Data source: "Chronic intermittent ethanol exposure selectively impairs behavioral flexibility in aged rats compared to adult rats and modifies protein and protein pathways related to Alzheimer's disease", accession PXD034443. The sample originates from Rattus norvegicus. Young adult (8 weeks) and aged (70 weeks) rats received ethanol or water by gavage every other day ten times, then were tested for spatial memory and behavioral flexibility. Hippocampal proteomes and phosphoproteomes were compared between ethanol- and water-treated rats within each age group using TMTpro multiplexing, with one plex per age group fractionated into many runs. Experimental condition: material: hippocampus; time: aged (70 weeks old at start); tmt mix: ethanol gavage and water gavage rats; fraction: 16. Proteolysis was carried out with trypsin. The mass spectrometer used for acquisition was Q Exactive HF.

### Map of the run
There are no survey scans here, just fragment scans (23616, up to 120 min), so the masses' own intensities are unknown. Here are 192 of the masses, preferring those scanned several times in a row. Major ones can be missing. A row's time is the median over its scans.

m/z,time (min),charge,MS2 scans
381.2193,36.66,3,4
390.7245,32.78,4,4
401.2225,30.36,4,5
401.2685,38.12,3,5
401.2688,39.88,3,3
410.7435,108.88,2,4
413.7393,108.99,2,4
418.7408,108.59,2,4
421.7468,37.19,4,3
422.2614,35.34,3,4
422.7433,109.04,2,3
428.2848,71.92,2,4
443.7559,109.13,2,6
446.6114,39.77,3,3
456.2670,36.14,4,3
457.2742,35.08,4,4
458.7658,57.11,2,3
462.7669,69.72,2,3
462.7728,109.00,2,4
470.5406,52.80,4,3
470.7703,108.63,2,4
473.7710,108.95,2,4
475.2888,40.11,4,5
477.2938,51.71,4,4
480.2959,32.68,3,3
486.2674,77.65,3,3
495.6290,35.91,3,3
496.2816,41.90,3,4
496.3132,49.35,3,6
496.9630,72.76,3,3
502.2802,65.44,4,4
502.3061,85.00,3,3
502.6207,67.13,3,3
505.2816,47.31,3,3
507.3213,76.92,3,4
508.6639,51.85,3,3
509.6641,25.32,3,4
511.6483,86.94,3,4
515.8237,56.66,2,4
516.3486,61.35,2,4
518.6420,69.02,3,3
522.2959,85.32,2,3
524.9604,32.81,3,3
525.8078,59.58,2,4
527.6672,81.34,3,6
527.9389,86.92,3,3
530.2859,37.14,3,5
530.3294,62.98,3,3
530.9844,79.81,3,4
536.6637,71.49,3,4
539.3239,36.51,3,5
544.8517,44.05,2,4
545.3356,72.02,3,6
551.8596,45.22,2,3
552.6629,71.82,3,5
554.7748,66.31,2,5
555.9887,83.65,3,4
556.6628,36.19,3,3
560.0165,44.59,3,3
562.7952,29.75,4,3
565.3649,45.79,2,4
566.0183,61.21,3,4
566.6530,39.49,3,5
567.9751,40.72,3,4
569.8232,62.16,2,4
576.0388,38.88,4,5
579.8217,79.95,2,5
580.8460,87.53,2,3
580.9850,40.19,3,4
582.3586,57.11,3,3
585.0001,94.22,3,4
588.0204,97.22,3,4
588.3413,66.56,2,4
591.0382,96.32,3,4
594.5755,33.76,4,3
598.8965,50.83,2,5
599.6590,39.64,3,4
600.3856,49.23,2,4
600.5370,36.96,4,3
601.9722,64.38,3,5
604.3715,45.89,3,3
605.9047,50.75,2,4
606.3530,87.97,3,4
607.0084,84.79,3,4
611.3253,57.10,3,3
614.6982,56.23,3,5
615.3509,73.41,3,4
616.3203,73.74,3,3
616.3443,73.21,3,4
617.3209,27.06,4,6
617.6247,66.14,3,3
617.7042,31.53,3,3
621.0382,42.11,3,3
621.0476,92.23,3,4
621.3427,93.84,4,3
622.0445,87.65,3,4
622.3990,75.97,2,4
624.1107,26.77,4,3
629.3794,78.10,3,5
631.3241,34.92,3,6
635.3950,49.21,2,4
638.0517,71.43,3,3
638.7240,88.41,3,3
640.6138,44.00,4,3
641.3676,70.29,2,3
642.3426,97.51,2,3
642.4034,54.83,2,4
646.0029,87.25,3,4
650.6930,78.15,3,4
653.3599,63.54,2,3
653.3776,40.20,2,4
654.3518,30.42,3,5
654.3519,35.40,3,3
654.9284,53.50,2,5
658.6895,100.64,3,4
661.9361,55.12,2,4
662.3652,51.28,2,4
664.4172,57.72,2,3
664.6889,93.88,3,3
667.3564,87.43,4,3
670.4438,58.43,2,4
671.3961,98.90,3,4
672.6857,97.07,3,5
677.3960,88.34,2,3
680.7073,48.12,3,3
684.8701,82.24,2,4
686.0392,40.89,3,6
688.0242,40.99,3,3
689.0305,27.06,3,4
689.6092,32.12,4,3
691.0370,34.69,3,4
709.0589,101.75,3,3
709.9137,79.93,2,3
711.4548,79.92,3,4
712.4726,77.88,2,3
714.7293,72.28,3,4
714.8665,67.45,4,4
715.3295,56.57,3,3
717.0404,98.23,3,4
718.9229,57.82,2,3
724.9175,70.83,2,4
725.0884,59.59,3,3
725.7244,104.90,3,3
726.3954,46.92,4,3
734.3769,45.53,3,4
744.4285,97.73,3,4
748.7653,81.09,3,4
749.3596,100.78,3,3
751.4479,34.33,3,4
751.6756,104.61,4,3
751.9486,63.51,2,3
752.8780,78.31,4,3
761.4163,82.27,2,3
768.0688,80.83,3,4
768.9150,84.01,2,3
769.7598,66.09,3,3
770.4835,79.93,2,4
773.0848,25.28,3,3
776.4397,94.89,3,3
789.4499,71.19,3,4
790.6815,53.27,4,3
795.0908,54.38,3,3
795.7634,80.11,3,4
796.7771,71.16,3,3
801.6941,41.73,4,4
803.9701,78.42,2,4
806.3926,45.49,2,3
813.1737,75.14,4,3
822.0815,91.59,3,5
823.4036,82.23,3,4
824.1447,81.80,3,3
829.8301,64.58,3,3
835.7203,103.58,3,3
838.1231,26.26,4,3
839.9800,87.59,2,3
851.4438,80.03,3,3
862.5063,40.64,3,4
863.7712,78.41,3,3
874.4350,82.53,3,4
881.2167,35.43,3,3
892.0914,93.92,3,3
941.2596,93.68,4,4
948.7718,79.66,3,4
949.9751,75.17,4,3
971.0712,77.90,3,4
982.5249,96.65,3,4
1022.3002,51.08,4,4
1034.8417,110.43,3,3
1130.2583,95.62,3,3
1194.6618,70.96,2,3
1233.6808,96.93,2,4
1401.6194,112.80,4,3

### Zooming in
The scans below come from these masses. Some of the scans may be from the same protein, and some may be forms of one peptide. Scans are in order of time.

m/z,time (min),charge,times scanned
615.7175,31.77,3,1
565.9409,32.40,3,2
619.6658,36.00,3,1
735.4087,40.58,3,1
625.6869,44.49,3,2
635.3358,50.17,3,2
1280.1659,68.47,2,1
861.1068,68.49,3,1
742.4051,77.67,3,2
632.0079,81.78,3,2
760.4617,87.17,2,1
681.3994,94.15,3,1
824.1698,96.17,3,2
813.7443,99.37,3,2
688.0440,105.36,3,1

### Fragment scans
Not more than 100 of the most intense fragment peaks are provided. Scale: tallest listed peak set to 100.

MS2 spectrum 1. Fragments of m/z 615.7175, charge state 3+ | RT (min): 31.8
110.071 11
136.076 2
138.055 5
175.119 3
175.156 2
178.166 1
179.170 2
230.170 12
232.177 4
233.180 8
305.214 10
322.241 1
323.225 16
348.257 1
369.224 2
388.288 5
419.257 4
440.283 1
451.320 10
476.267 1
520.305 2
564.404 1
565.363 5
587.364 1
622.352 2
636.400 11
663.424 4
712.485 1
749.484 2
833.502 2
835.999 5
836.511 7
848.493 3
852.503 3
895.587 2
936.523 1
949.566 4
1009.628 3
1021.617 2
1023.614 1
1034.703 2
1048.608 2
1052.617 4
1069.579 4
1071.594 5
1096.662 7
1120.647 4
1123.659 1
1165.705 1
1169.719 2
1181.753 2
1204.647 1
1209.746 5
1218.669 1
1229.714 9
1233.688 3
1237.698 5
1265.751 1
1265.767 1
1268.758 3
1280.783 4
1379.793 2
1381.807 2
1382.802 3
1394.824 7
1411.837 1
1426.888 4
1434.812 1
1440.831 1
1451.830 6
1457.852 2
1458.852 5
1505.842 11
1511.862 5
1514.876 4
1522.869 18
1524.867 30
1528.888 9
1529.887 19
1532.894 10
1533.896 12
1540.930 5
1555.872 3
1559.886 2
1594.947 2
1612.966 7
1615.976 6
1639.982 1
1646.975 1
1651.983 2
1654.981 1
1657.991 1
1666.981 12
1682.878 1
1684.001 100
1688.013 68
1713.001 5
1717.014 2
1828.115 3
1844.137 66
Top candidate: (+304.21)-NTGK(+304.21)SIANK(+304.21) (0.90)
Source protein: Isocitrate dehydrogenase [NAD] subunit gamma 1, mitochondrial (Idh3g, P41565)
Marked peaks: 451.320 [y1+], 565.363 [y2+], 636.400 [y3+], 749.484 [y4+], 836.511 [y5+], 663.424 [y7++], 1426.888 [y8+], 419.257 [b1+], 520.305 [b2+], 1009.628 [b4+], 1096.662 [b5+], 1209.746 [b6+], 1280.783 [b7+], 1394.824 [b8+], 1181.753 [a6+], 305.214 [intact tag]

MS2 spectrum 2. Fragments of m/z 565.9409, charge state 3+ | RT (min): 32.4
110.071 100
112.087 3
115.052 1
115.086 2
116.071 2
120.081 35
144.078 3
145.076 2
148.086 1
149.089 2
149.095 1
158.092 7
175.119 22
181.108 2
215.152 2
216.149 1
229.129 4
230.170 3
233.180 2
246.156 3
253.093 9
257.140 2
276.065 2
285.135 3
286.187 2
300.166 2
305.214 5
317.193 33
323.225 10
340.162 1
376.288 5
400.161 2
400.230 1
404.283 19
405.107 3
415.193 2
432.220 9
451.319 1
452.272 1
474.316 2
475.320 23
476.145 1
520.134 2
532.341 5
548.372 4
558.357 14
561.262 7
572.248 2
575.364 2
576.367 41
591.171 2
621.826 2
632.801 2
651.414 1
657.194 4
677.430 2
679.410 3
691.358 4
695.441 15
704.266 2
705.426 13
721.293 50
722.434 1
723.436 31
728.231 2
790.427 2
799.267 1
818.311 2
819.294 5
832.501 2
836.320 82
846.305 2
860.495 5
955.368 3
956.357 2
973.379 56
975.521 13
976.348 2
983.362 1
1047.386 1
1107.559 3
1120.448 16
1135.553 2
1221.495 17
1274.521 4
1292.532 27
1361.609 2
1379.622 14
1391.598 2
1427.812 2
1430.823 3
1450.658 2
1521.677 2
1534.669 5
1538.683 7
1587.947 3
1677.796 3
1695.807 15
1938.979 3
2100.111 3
Top candidate: (+304.21)-VATFHDC(+57.02)EDAAR (0.99)
Source protein: Dolichol-phosphate mannosyltransferase subunit 3 (Dpm3, D3ZIJ5)
Marked peaks: 175.119 [y1+], 246.156 [y2+], 317.193 [y3+], 432.220 [y4+], 561.262 [y5+], 721.293 [y6+], 836.320 [y7+], 973.379 [y8+], 1120.448 [y9+], 1221.495 [y10+], 1292.532 [y11+], 404.283 [b1+], 475.320 [b2+], 576.367 [b3+], 723.436 [b4+], 860.495 [b5+], 975.521 [b6+], 1135.553 [b7+], 632.801 [b8++], 1379.622 [b9+], 1450.658 [b10+], 158.092 [y1-NH3+], 229.129 [y2-NH3+], 300.166 [y3-NH3+], 415.193 [y4-NH3+], 704.266 [y6-NH3+], 818.311 [y7-H2O+], 819.294 [y7-NH3+], 955.368 [y8-H2O+], 956.357 [y8-NH3+], 1274.521 [y11-H2O+], 558.357 [b3-H2O+], 705.426 [b4-H2O+], 1361.609 [b9-H2O+], 376.288 [a1+], 548.372 [a3+], 695.441 [a4+], 832.501 [a5+], 1107.559 [a7+], 1695.807 [prec+], 253.093 [int HD], 257.140 [int FH-CO], 276.065 [int DC(+57.02)], 285.135 [int FH], 400.161 [int FHD], 405.107 [int DC(+57.02)E], 476.145 [int C(+57.02)EDA], 520.134 [int DC(+57.02)ED], 110.071 [immonium H], 112.087 [immonium R-NH3], 120.081 [immonium F], 305.214 [intact tag]

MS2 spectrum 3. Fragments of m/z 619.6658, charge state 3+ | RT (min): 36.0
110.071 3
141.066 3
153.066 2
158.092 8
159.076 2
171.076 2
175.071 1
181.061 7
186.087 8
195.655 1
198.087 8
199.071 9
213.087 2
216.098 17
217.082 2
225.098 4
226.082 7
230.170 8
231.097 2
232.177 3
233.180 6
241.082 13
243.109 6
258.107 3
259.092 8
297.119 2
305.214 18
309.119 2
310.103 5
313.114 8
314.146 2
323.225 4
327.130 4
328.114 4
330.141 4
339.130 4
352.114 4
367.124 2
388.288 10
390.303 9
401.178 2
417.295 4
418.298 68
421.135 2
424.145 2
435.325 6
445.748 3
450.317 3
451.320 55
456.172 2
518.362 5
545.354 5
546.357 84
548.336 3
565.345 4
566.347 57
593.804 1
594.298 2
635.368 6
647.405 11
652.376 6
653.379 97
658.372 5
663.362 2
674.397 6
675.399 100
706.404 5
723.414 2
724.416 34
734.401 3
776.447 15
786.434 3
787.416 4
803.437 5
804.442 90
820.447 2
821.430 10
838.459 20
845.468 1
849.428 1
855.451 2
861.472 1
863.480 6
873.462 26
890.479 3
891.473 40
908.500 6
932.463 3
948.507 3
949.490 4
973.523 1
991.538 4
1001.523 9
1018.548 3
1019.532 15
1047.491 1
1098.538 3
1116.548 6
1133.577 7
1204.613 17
Top candidate: (+304.21)-LQEESQNASDK(+304.21) (0.99)
Source protein: Signal-induced proliferation-associated 1-like protein 1 (Sipa1l1, O35412)
Marked peaks: 451.320 [y1+], 566.347 [y2+], 653.379 [y3+], 724.416 [y4+], 838.459 [y5+], 418.298 [b1+], 546.357 [b2+], 675.399 [b3+], 804.442 [b4+], 891.473 [b5+], 1019.532 [b6+], 1133.577 [b7+], 1204.613 [b8+], 548.336 [y2-H2O+], 635.368 [y3-H2O+], 706.404 [y4-H2O+], 820.447 [y5-H2O+], 821.430 [y5-NH3+], 948.507 [y6-H2O+], 949.490 [y6-NH3+], 658.372 [b3-NH3+], 786.434 [b4-H2O+], 787.416 [b4-NH3+], 873.462 [b5-H2O+], 1001.523 [b6-H2O+], 1116.548 [b7-NH3+], 390.303 [a1+], 518.362 [a2+], 647.405 [a3+], 776.447 [a4+], 863.480 [a5+], 991.538 [a6+], 141.066 [int AS-H2O], 158.092 [int NA-CO], 159.076 [int AS], 186.087 [int NA], 198.087 [int SQ-H2O], 199.071 [int ES-H2O], 216.098 [int SQ], 217.082 [int ES], 231.097 [int EE-CO], 241.082 [int EE-H2O], 243.109 [int QN], 258.107 [int QE], 259.092 [int EE], 314.146 [int QNA], 330.141 [int SQN], 401.178 [int SQNA], 305.214 [intact tag]

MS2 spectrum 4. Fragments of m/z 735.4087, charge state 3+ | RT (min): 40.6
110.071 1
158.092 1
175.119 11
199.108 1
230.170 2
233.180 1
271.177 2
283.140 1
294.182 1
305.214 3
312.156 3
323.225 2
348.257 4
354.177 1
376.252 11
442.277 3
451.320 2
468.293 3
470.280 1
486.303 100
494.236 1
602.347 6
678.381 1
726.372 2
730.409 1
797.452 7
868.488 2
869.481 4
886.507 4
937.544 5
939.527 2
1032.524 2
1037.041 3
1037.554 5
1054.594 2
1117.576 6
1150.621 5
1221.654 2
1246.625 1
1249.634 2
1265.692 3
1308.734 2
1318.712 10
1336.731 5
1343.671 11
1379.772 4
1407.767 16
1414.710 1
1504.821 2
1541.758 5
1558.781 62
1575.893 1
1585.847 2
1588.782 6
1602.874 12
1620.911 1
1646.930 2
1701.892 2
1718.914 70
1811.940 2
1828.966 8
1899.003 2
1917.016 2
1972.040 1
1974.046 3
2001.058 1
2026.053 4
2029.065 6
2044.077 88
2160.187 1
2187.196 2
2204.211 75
Top candidate: (+304.21)-APEQRPAPNAAPVDPTLR (0.99)
Source protein: Parafibromin (Cdc73, Q4V8C8)
Marked peaks: 175.119 [y1+], 486.303 [y4+], 797.452 [y7+], 868.488 [y8+], 939.527 [y9+], 1150.621 [y11+], 1221.654 [y12+], 1318.712 [y13+], 1602.874 [y15+], 1828.966 [y17+], 376.252 [b1+], 602.347 [b3+], 730.409 [b4+], 886.507 [b5+], 1054.594 [b7+], 1265.692 [b9+], 1336.731 [b10+], 1407.767 [b11+], 1504.821 [b12+], 1718.914 [b14+], 1917.016 [b16+], 158.092 [y1-NH3+], 271.177 [y2-NH3+], 468.293 [y4-H2O+], 1811.940 [y17-NH3+], 869.481 [b5-NH3+], 1701.892 [b14-NH3+], 1899.003 [b16-H2O+], 348.257 [a1+], 1308.734 [a10+], 1379.772 [a11+], 2204.211 [prec+], 199.108 [int PT], 283.140 [int APN], 312.156 [int PVD], 354.177 [int APNA], 305.214 [intact tag]

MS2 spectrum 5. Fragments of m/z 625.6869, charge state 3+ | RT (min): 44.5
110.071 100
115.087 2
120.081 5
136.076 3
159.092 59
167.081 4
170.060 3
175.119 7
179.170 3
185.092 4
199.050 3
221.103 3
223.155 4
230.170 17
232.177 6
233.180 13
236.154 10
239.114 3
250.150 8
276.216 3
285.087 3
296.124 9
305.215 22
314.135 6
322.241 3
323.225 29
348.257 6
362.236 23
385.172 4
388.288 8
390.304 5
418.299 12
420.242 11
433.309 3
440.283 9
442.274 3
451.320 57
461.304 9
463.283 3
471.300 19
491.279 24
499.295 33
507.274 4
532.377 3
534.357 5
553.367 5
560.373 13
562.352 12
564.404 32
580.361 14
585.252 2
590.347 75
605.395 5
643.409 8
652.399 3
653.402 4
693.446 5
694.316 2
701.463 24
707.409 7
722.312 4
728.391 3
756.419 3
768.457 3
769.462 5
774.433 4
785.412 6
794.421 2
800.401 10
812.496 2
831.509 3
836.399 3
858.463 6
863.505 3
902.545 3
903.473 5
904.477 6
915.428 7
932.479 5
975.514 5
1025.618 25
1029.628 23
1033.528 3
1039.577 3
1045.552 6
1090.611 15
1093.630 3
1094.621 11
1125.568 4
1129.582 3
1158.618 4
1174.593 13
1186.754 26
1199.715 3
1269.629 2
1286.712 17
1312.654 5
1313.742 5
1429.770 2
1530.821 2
Top candidate: (+304.21)-DAVPSEAAEHLK(+304.21) (0.99)
Source protein: Lysosomal-trafficking regulator (Lyst, A0A8I6B436)
Marked peaks: 451.320 [y1+], 564.404 [y2+], 701.463 [y3+], 420.242 [b1+], 491.279 [b2+], 590.347 [b3+], 774.433 [b5+], 903.473 [b6+], 1045.552 [b8+], 1174.593 [b9+], 433.309 [y1-H2O+], 812.496 [y4-H2O+], 442.274 [y5-H2O++], 756.419 [b5-H2O+], 463.283 [a2+], 562.352 [a3+], 296.124 [int PSE-H2O], 314.135 [int PSE], 385.172 [int PSEA], 585.252 [int PSEAAE], 110.071 [immonium H], 305.215 [intact tag], 904.477 [b6+ 13C]

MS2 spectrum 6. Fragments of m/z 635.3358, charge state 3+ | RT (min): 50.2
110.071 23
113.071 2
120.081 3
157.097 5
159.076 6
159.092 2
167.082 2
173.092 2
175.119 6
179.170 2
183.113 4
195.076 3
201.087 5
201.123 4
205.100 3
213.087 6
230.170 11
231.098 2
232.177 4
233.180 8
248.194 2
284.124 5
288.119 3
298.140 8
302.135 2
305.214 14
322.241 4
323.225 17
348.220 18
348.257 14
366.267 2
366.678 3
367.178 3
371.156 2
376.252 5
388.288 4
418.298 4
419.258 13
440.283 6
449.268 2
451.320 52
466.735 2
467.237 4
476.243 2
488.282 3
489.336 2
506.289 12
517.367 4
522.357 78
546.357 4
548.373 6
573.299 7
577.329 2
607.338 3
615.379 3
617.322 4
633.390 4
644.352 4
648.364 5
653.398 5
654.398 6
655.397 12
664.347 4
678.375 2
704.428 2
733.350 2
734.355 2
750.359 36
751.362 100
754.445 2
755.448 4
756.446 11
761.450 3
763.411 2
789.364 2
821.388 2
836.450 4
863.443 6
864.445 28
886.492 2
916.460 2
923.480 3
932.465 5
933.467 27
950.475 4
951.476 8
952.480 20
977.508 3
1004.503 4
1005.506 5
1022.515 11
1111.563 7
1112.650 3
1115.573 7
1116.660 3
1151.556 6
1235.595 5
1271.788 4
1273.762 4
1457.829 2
Top candidate: (+304.21)-NSEDLSAETMAK(+304.21) (0.99)
Source protein: Protein phosphatase methylesterase 1 (Ppme1, Q4FZT2)
Marked peaks: 451.320 [y1+], 522.357 [y2+], 653.398 [y3+], 754.445 [y4+], 419.258 [b1+], 506.289 [b2+], 750.359 [b4+], 863.443 [b5+], 950.475 [b6+], 488.282 [b2-H2O+], 617.322 [b3-H2O+], 932.465 [b6-H2O+], 607.338 [a3+], 284.124 [int AET-H2O], 288.119 [int SAE], 302.135 [int AET], 305.214 [intact tag]

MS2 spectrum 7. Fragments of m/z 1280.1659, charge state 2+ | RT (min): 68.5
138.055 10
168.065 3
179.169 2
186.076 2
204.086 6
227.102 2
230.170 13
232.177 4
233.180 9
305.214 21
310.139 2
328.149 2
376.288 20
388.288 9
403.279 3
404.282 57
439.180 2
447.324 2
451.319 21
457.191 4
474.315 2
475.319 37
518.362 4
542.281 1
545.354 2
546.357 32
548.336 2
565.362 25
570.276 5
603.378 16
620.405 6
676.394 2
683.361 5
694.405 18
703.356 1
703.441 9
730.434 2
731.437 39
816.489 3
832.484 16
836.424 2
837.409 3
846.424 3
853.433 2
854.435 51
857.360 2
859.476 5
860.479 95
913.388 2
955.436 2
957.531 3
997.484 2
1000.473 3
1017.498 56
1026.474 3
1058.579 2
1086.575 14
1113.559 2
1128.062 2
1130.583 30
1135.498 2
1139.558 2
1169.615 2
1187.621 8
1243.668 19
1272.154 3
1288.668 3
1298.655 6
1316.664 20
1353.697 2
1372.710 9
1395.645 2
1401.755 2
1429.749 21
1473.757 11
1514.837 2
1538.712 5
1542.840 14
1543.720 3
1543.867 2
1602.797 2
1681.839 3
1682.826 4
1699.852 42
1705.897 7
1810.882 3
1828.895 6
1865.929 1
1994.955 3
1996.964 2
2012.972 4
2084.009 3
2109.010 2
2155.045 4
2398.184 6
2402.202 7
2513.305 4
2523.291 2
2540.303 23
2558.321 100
Top candidate: (+304.21)-VAAGQEPETELLYC(+57.02)ENK(+304.21) (0.99)
Source protein: Adenosine 5'-monophosphoramidase HINT3 (Hint3, Q8K3P7)
Marked peaks: 451.319 [y1+], 565.362 [y2+], 694.405 [y3+], 854.435 [y4+], 1017.498 [y5+], 1130.583 [y6+], 1243.668 [y7+], 1372.710 [y8+], 1473.757 [y9+], 1602.797 [y10+], 1699.852 [y11+], 1828.895 [y12+], 404.282 [b1+], 475.319 [b2+], 546.357 [b3+], 603.378 [b4+], 731.437 [b5+], 860.479 [b6+], 957.531 [b7+], 1086.575 [b8+], 1187.621 [b9+], 1316.664 [b10+], 1429.749 [b11+], 1542.840 [b12+], 1705.897 [b13+], 1865.929 [b14+], 1994.955 [b15+], 2109.010 [b16+], 548.336 [y2-NH3+], 676.394 [y3-H2O+], 836.424 [y4-H2O+], 837.409 [y4-NH3+], 1000.473 [y5-NH3+], 1113.559 [y6-NH3+], 1681.839 [y11-H2O+], 1682.826 [y11-NH3+], 1810.882 [y12-H2O+], 1996.964 [y14-NH3+], 1169.615 [b9-H2O+], 1298.655 [b10-H2O+], 376.288 [a1+], 447.324 [a2+], 518.362 [a3+], 703.441 [a5+], 832.484 [a6+], 1058.579 [a8+], 1288.668 [a10+], 1401.755 [a11+], 1514.837 [a12+], 227.102 [int EP], 310.139 [int PET-H2O], 328.149 [int PET], 457.191 [int EPET], 570.276 [int PETEL], 683.361 [int PETELL], 305.214 [intact tag]

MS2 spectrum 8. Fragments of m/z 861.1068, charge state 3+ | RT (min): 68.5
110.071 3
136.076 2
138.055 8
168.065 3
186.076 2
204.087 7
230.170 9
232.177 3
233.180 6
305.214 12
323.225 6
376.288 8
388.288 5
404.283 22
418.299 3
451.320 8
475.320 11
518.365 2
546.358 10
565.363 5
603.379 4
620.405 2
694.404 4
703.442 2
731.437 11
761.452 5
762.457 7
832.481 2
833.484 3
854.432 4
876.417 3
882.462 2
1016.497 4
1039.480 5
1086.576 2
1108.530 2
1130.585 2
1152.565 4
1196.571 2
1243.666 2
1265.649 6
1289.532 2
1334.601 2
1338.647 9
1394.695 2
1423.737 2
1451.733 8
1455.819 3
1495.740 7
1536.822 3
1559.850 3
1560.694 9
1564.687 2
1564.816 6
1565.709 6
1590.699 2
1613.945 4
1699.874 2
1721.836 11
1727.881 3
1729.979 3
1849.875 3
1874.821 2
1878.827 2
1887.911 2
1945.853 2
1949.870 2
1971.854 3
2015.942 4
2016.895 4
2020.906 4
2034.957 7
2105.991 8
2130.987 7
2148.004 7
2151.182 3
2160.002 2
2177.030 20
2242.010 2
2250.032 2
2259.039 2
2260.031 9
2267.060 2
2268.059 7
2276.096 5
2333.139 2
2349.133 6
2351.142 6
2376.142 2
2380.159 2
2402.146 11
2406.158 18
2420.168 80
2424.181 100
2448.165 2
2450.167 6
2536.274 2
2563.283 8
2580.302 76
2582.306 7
Compared with scan 7, this peptide measures about 21.98 Da heavier. The peaks in common include that scan's b5+, b8+, y1+, y2+, y3+, y4+, y6+ and y7+. Shifted by that mass: that scan's b10+ to 1338.647, b11+ to 1451.733, b12+ to 1564.816, b13+ to 1727.881, b14+ to 1887.911.
Top candidate: (+304.21)-VAAGQEPETELLYC(+57.02)ENK(+304.21) with a sodium ion in place of a proton (+21.982 Da) (unlocalised) (0.90)
Source protein: Adenosine 5'-monophosphoramidase HINT3 (Hint3, Q8K3P7)
Marked peaks: 451.320 [y1+], 565.363 [y2+], 694.404 [y3+], 854.432 [y4+], 1130.585 [y6+], 1243.666 [y7+], 1394.695 [y8+], 1495.740 [y9+], 1721.836 [y11+], 404.283 [b1+], 475.320 [b2+], 546.358 [b3+], 603.379 [b4+], 731.437 [b5+], 1086.576 [b8+], 1338.647 [b10+], 1451.733 [b11+], 1564.816 [b12+], 1727.881 [b13+], 1887.911 [b14+], 2130.987 [b16+], 376.288 [a1+], 518.365 [a3+], 703.442 [a5+], 1423.737 [a11+], 1536.822 [a12+], 1699.874 [a13+], 136.076 [immonium Y], 305.214 [intact tag]

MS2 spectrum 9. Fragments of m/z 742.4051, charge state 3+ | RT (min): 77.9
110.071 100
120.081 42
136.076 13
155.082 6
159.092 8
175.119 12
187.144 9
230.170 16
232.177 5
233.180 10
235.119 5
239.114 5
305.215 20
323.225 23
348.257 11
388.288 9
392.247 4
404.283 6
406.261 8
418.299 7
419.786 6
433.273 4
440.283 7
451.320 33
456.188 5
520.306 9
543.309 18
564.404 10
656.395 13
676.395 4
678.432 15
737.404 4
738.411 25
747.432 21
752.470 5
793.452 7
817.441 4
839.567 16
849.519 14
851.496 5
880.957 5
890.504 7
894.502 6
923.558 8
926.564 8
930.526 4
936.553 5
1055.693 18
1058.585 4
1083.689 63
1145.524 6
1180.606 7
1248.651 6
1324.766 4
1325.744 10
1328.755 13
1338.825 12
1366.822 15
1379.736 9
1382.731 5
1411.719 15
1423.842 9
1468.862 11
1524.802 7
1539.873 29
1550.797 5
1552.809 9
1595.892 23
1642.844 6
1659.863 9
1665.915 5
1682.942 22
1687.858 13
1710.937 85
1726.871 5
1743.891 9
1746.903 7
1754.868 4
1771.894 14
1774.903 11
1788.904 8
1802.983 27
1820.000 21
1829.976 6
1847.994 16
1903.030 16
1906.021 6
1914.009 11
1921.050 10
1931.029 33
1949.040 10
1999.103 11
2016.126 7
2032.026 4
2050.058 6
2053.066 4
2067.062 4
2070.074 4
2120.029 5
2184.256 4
Top candidate: no reliable match

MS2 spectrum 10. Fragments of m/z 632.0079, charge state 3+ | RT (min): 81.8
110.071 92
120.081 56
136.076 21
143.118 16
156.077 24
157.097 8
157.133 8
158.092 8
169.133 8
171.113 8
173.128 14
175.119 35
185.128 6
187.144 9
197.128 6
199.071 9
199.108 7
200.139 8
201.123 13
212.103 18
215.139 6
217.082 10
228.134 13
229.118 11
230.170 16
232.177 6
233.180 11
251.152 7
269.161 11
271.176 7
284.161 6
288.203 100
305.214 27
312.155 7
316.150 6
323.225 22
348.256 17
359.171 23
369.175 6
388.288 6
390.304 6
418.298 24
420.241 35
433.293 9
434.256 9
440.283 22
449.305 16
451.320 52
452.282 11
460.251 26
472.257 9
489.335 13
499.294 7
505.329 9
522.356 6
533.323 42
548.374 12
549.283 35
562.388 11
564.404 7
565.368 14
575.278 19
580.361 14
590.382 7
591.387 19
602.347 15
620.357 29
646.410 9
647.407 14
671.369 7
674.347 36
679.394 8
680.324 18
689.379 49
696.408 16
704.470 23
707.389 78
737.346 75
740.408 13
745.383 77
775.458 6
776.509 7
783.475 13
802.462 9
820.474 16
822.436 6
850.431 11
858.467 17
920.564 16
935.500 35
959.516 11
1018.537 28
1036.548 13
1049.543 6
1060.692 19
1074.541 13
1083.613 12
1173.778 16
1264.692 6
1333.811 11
Top candidate: (+304.21)-DLSSIDTLAVDGDIR (0.99)
Source protein: Galectin (Lgals8, A0A8I6AHL3)
Marked peaks: 175.119 [y1+], 288.203 [y2+], 460.251 [y4+], 575.278 [y5+], 674.347 [y6+], 745.383 [y7+], 858.467 [y8+], 959.516 [y9+], 1074.541 [y10+], 420.241 [b1+], 533.323 [b2+], 620.357 [b3+], 707.389 [b4+], 820.474 [b5+], 935.500 [b6+], 1036.548 [b7+], 158.092 [y1-NH3+], 271.176 [y2-NH3+], 602.347 [b3-H2O+], 689.379 [b4-H2O+], 802.462 [b5-H2O+], 1018.537 [b7-H2O+], 505.329 [a2+], 679.394 [a4+], 316.150 [int SID], 305.214 [intact tag]

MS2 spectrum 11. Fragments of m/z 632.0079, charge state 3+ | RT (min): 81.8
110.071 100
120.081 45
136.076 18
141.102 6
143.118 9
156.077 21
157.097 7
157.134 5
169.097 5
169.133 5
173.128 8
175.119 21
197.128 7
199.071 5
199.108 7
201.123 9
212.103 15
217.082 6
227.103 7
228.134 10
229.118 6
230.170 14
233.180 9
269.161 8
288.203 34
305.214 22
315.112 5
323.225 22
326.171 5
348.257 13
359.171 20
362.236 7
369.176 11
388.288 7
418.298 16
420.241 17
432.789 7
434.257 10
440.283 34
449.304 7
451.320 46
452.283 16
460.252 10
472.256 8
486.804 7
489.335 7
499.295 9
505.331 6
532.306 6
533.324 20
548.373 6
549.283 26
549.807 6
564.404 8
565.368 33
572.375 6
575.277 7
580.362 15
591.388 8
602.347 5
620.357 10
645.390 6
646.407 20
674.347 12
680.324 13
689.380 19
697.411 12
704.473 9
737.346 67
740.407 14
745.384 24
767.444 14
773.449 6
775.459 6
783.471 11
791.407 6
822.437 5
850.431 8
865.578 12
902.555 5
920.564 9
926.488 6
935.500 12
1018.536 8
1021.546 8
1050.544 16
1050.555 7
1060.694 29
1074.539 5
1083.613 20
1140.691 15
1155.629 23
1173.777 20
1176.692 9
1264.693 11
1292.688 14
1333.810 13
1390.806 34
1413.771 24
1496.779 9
The same precursor as scan 10 and at about the same time. Shared peaks include scan 10's b6+, y1+, y2+, y4+, y5+, y6+, y7+ and y10+.
Top candidate: (+304.21)-DLSSIDTLAVDGDIR (0.90)
Source protein: Galectin (Lgals8, A0A8I6AHL3)
Marked peaks: 175.119 [y1+], 288.203 [y2+], 460.252 [y4+], 575.277 [y5+], 674.347 [y6+], 745.384 [y7+], 1074.539 [y10+], 420.241 [b1+], 533.324 [b2+], 620.357 [b3+], 935.500 [b6+], 602.347 [b3-H2O+], 689.380 [b4-H2O+], 1018.536 [b7-H2O+], 505.331 [a2+], 305.214 [intact tag]

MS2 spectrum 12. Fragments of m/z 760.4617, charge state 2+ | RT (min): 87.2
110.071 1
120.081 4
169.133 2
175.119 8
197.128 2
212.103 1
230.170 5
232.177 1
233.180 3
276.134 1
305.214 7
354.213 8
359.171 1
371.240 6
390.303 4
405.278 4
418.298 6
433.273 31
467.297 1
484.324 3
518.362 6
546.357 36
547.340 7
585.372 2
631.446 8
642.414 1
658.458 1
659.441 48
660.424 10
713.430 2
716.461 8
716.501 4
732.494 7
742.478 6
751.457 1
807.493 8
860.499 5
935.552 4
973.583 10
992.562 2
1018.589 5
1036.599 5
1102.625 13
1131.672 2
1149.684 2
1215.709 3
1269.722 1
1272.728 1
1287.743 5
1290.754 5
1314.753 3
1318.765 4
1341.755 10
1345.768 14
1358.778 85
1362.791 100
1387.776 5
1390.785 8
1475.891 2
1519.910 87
Top candidate: (+304.21)-IEIFQTLPVR (0.99)
Source protein: Neural cell adhesion molecule 2 (Ncam2, Q6RKB3)
Marked peaks: 175.119 [y1+], 371.240 [y3+], 484.324 [y4+], 585.372 [y5+], 713.430 [y6+], 860.499 [y7+], 973.583 [y8+], 1102.625 [y9+], 418.298 [b1+], 547.340 [b2+], 660.424 [b3+], 807.493 [b4+], 935.552 [b5+], 1036.599 [b6+], 1149.684 [b7+], 354.213 [y3-NH3+], 467.297 [y4-NH3+], 642.414 [b3-H2O+], 1018.589 [b6-H2O+], 1131.672 [b7-H2O+], 390.303 [a1+], 751.457 [prec-H2O++], 1519.910 [prec+], 120.081 [immonium F], 305.214 [intact tag]

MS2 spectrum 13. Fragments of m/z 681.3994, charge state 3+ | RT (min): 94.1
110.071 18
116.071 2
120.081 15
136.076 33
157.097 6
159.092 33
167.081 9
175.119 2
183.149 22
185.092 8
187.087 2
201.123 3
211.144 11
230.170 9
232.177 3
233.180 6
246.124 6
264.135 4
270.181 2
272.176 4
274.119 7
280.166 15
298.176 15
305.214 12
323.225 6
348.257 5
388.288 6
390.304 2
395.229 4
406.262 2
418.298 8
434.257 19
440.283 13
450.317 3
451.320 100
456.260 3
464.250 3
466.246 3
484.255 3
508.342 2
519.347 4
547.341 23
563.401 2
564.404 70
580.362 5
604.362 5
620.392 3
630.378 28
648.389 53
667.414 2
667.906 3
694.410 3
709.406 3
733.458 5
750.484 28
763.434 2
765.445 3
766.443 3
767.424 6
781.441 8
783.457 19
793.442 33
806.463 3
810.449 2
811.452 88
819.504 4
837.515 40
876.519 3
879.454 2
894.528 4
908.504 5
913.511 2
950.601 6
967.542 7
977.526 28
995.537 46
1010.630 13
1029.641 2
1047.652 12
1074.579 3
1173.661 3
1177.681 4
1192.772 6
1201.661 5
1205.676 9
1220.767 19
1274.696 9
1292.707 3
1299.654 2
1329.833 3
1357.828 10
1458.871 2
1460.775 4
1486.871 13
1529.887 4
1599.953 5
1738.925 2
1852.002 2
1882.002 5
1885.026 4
Top candidate: (+304.21)-EITYPSPLSWIK(+304.21) (0.99)
Source protein: Lysosomal-trafficking regulator (Lyst, A0A8I6B436)
Marked peaks: 451.320 [y1+], 564.404 [y2+], 750.484 [y3+], 837.515 [y4+], 950.601 [y5+], 1047.652 [y6+], 434.257 [b1+], 547.341 [b2+], 648.389 [b3+], 811.452 [b4+], 908.504 [b5+], 995.537 [b6+], 1205.676 [b8+], 1292.707 [b9+], 733.458 [y3-NH3+], 819.504 [y4-H2O+], 1029.641 [y6-H2O+], 630.378 [b3-H2O+], 793.442 [b4-H2O+], 977.526 [b6-H2O+], 1074.579 [b7-H2O+], 1274.696 [b9-H2O+], 1460.775 [b10-H2O+], 406.262 [a1+], 519.347 [a2+], 620.392 [a3+], 783.457 [a4+], 967.542 [a6+], 1177.681 [a8+], 157.097 [int PS-CO], 167.081 [int PS-H2O], 183.149 [int PL-CO], 185.092 [int PS], 201.123 [int LS], 211.144 [int PL], 246.124 [int SW-CO], 274.119 [int SW], 280.166 [int SPL-H2O], 298.176 [int SPL], 395.229 [int PSPL], 484.255 [int PLSW], 136.076 [immonium Y], 159.092 [immonium W], 305.214 [intact tag]

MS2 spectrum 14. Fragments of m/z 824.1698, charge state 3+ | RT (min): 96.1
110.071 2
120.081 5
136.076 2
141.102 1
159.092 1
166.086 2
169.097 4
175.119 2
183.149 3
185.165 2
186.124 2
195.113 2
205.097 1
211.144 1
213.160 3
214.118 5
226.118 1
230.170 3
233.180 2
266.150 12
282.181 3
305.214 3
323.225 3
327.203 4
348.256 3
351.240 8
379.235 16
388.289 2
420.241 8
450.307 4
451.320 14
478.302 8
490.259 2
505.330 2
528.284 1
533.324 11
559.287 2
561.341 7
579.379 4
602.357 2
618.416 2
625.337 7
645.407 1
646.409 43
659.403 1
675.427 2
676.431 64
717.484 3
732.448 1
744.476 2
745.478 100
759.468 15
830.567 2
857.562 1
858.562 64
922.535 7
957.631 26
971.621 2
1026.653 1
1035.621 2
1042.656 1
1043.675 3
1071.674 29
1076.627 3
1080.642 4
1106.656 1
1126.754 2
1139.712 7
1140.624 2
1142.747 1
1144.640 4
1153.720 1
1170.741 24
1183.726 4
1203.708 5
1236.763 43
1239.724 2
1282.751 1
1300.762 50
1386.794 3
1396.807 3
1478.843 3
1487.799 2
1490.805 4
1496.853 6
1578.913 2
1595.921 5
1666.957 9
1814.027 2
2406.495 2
Top candidate: (+304.21)-DIIVIVNVPPAIVM(+15.99)PQK(+304.21) (0.99)
Source protein: Neural cell adhesion molecule 2 (Ncam2, Q6RKB3)
Marked peaks: 451.320 [y1+], 579.379 [y2+], 676.431 [y3+], 922.535 [y5+], 1035.621 [y6+], 1106.656 [y7+], 1203.708 [y8+], 602.357 [y8++], 1300.762 [y9+], 420.241 [b1+], 533.324 [b2+], 646.409 [b3+], 745.478 [b4+], 858.562 [b5+], 957.631 [b6+], 1071.674 [b7+], 1170.741 [b8+], 659.403 [y3-NH3+], 759.468 [y4-CH4SO+], 971.621 [y6-CH4SO+], 1042.656 [y7-CH4SO+], 1139.712 [y8-CH4SO+], 1236.763 [y9-CH4SO+], 1496.853 [y11-NH3+], 1595.921 [y12-NH3+], 1153.720 [b8-NH3+], 505.330 [a2+], 618.416 [a3+], 717.484 [a4+], 830.567 [a5+], 1043.675 [a7+], 1142.747 [a8+], 141.102 [int PA-CO], 169.097 [int PA], 185.165 [int IV-CO], 186.124 [int VN-CO], 195.113 [int PP], 213.160 [int IV], 214.118 [int VN], 226.118 [int PQ], 266.150 [int PPA], 282.181 [int PAI], 327.203 [int IVN], 379.235 [int PPAI], 478.302 [int PPAIV], 528.284 [int PAIVM(+15.99)], 625.337 [int PPAIVM(+15.99)], 305.214 [intact tag]

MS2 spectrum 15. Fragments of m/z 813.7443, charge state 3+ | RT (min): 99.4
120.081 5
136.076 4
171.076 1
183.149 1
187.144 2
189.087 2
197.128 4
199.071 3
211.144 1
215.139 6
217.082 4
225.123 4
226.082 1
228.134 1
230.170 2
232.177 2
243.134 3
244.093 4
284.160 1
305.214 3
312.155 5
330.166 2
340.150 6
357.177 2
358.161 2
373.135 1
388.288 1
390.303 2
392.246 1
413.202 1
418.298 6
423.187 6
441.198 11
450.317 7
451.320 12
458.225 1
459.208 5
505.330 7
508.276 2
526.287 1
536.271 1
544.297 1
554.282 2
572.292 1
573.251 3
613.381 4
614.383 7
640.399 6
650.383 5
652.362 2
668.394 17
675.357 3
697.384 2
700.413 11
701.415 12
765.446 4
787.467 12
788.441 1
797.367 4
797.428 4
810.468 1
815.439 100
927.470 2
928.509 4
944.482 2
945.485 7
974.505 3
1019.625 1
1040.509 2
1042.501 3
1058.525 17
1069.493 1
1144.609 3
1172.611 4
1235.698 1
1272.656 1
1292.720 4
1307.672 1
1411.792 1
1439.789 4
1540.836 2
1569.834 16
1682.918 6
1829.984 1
Top candidate: no peptide assigned

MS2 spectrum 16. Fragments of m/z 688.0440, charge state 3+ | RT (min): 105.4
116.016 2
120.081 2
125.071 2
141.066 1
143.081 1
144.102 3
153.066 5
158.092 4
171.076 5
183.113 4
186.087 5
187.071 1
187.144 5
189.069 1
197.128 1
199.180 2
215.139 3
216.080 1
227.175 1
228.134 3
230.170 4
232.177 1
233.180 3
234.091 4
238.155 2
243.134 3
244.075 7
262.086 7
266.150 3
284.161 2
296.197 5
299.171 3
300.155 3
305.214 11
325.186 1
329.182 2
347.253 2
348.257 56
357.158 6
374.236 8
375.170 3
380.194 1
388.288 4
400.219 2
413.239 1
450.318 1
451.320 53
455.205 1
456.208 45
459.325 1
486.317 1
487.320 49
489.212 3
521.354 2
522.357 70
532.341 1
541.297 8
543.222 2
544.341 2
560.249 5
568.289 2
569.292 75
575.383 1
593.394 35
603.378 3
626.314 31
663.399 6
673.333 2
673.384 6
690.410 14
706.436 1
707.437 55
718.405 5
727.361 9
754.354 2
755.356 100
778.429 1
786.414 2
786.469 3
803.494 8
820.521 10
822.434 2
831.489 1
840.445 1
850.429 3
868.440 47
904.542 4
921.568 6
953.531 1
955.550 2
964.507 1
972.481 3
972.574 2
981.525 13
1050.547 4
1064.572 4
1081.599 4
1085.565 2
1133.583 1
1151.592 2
Top candidate: (+304.21)-C(+47.98)LGELIC(+57.02)TLNAAK(+304.21) (0.90)
Source protein: Triosephosphate isomerase (Tpi1, P48500)
Marked peaks: 451.320 [y1+], 522.357 [y2+], 593.394 [y3+], 707.437 [y4+], 820.521 [y5+], 921.568 [y6+], 1081.599 [y7+], 456.208 [b1+], 569.292 [b2+], 626.314 [b3+], 755.356 [b4+], 868.440 [b5+], 981.525 [b6+], 575.383 [y3-H2O+], 690.410 [y4-NH3+], 803.494 [y5-NH3+], 904.542 [y6-NH3+], 1064.572 [y7-NH3+], 850.429 [b5-H2O+], 727.361 [a4+], 840.445 [a5+], 953.531 [a6+], 143.081 [int AA], 158.092 [int NA-CO], 186.087 [int NA], 187.071 [int GE], 187.144 [int TL-CO], 197.128 [int TL-H2O], 199.180 [int LI-CO], 215.139 [int TL], 227.175 [int LI], 228.134 [int LN], 234.091 [int C(+57.02)T-CO], 243.134 [int EL], 244.075 [int C(+57.02)T-H2O], 262.086 [int C(+57.02)T], 299.171 [int LNA], 300.155 [int LGE], 329.182 [int TLN], 357.158 [int IC(+57.02)T-H2O], 375.170 [int IC(+57.02)T], 400.219 [int TLNA], 413.239 [int LGEL], 489.212 [int C(+57.02)TLN], 305.214 [intact tag]

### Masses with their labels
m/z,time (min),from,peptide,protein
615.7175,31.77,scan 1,(+304.21)-NTGK(+304.21)SIANK(+304.21),Idh3g
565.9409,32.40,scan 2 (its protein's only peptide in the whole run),(+304.21)-VATFHDC(+57.02)EDAAR,Dpm3 (rests on one peptide)
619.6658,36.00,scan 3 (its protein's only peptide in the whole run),(+304.21)-LQEESQNASDK(+304.21),Sipa1l1 (rests on one peptide)
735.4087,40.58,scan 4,(+304.21)-APEQRPAPNAAPVDPTLR,Cdc73
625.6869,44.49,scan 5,(+304.21)-DAVPSEAAEHLK(+304.21),Lyst
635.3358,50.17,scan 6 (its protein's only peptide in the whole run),(+304.21)-NSEDLSAETMAK(+304.21),Ppme1 (rests on one peptide)
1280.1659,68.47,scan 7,(+304.21)-VAAGQEPETELLYC(+57.02)ENK(+304.21),Hint3
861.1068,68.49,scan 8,(+304.21)-VAAGQEPETELLYC(+57.02)ENK(+304.21) with a sodium ion in place of a proton (+21.982 Da) (unlocalised),Hint3
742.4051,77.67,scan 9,no label,-
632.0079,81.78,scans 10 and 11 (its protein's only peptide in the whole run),(+304.21)-DLSSIDTLAVDGDIR,Lgals8 (rests on one peptide)
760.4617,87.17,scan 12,(+304.21)-IEIFQTLPVR,Ncam2
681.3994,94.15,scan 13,(+304.21)-EITYPSPLSWIK(+304.21),Lyst
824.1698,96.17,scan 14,(+304.21)-DIIVIVNVPPAIVM(+15.99)PQK(+304.21),Ncam2
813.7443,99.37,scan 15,no label,-
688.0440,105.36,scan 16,(+304.21)-C(+47.98)LGELIC(+57.02)TLNAAK(+304.21),Tpi1

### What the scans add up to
- Scans 5 and 13: 2 peptides of Lysosomal-trafficking regulator (Lyst, A0A8I6B436). These scans cover residues 459-470 and 3493-3504 of its 3840 residues.
- Scans 12 and 14: 2 peptides of Neural cell adhesion molecule 2 (Ncam2, Q6RKB3). These scans cover residues 200-216 and 583-592 of its 837 residues.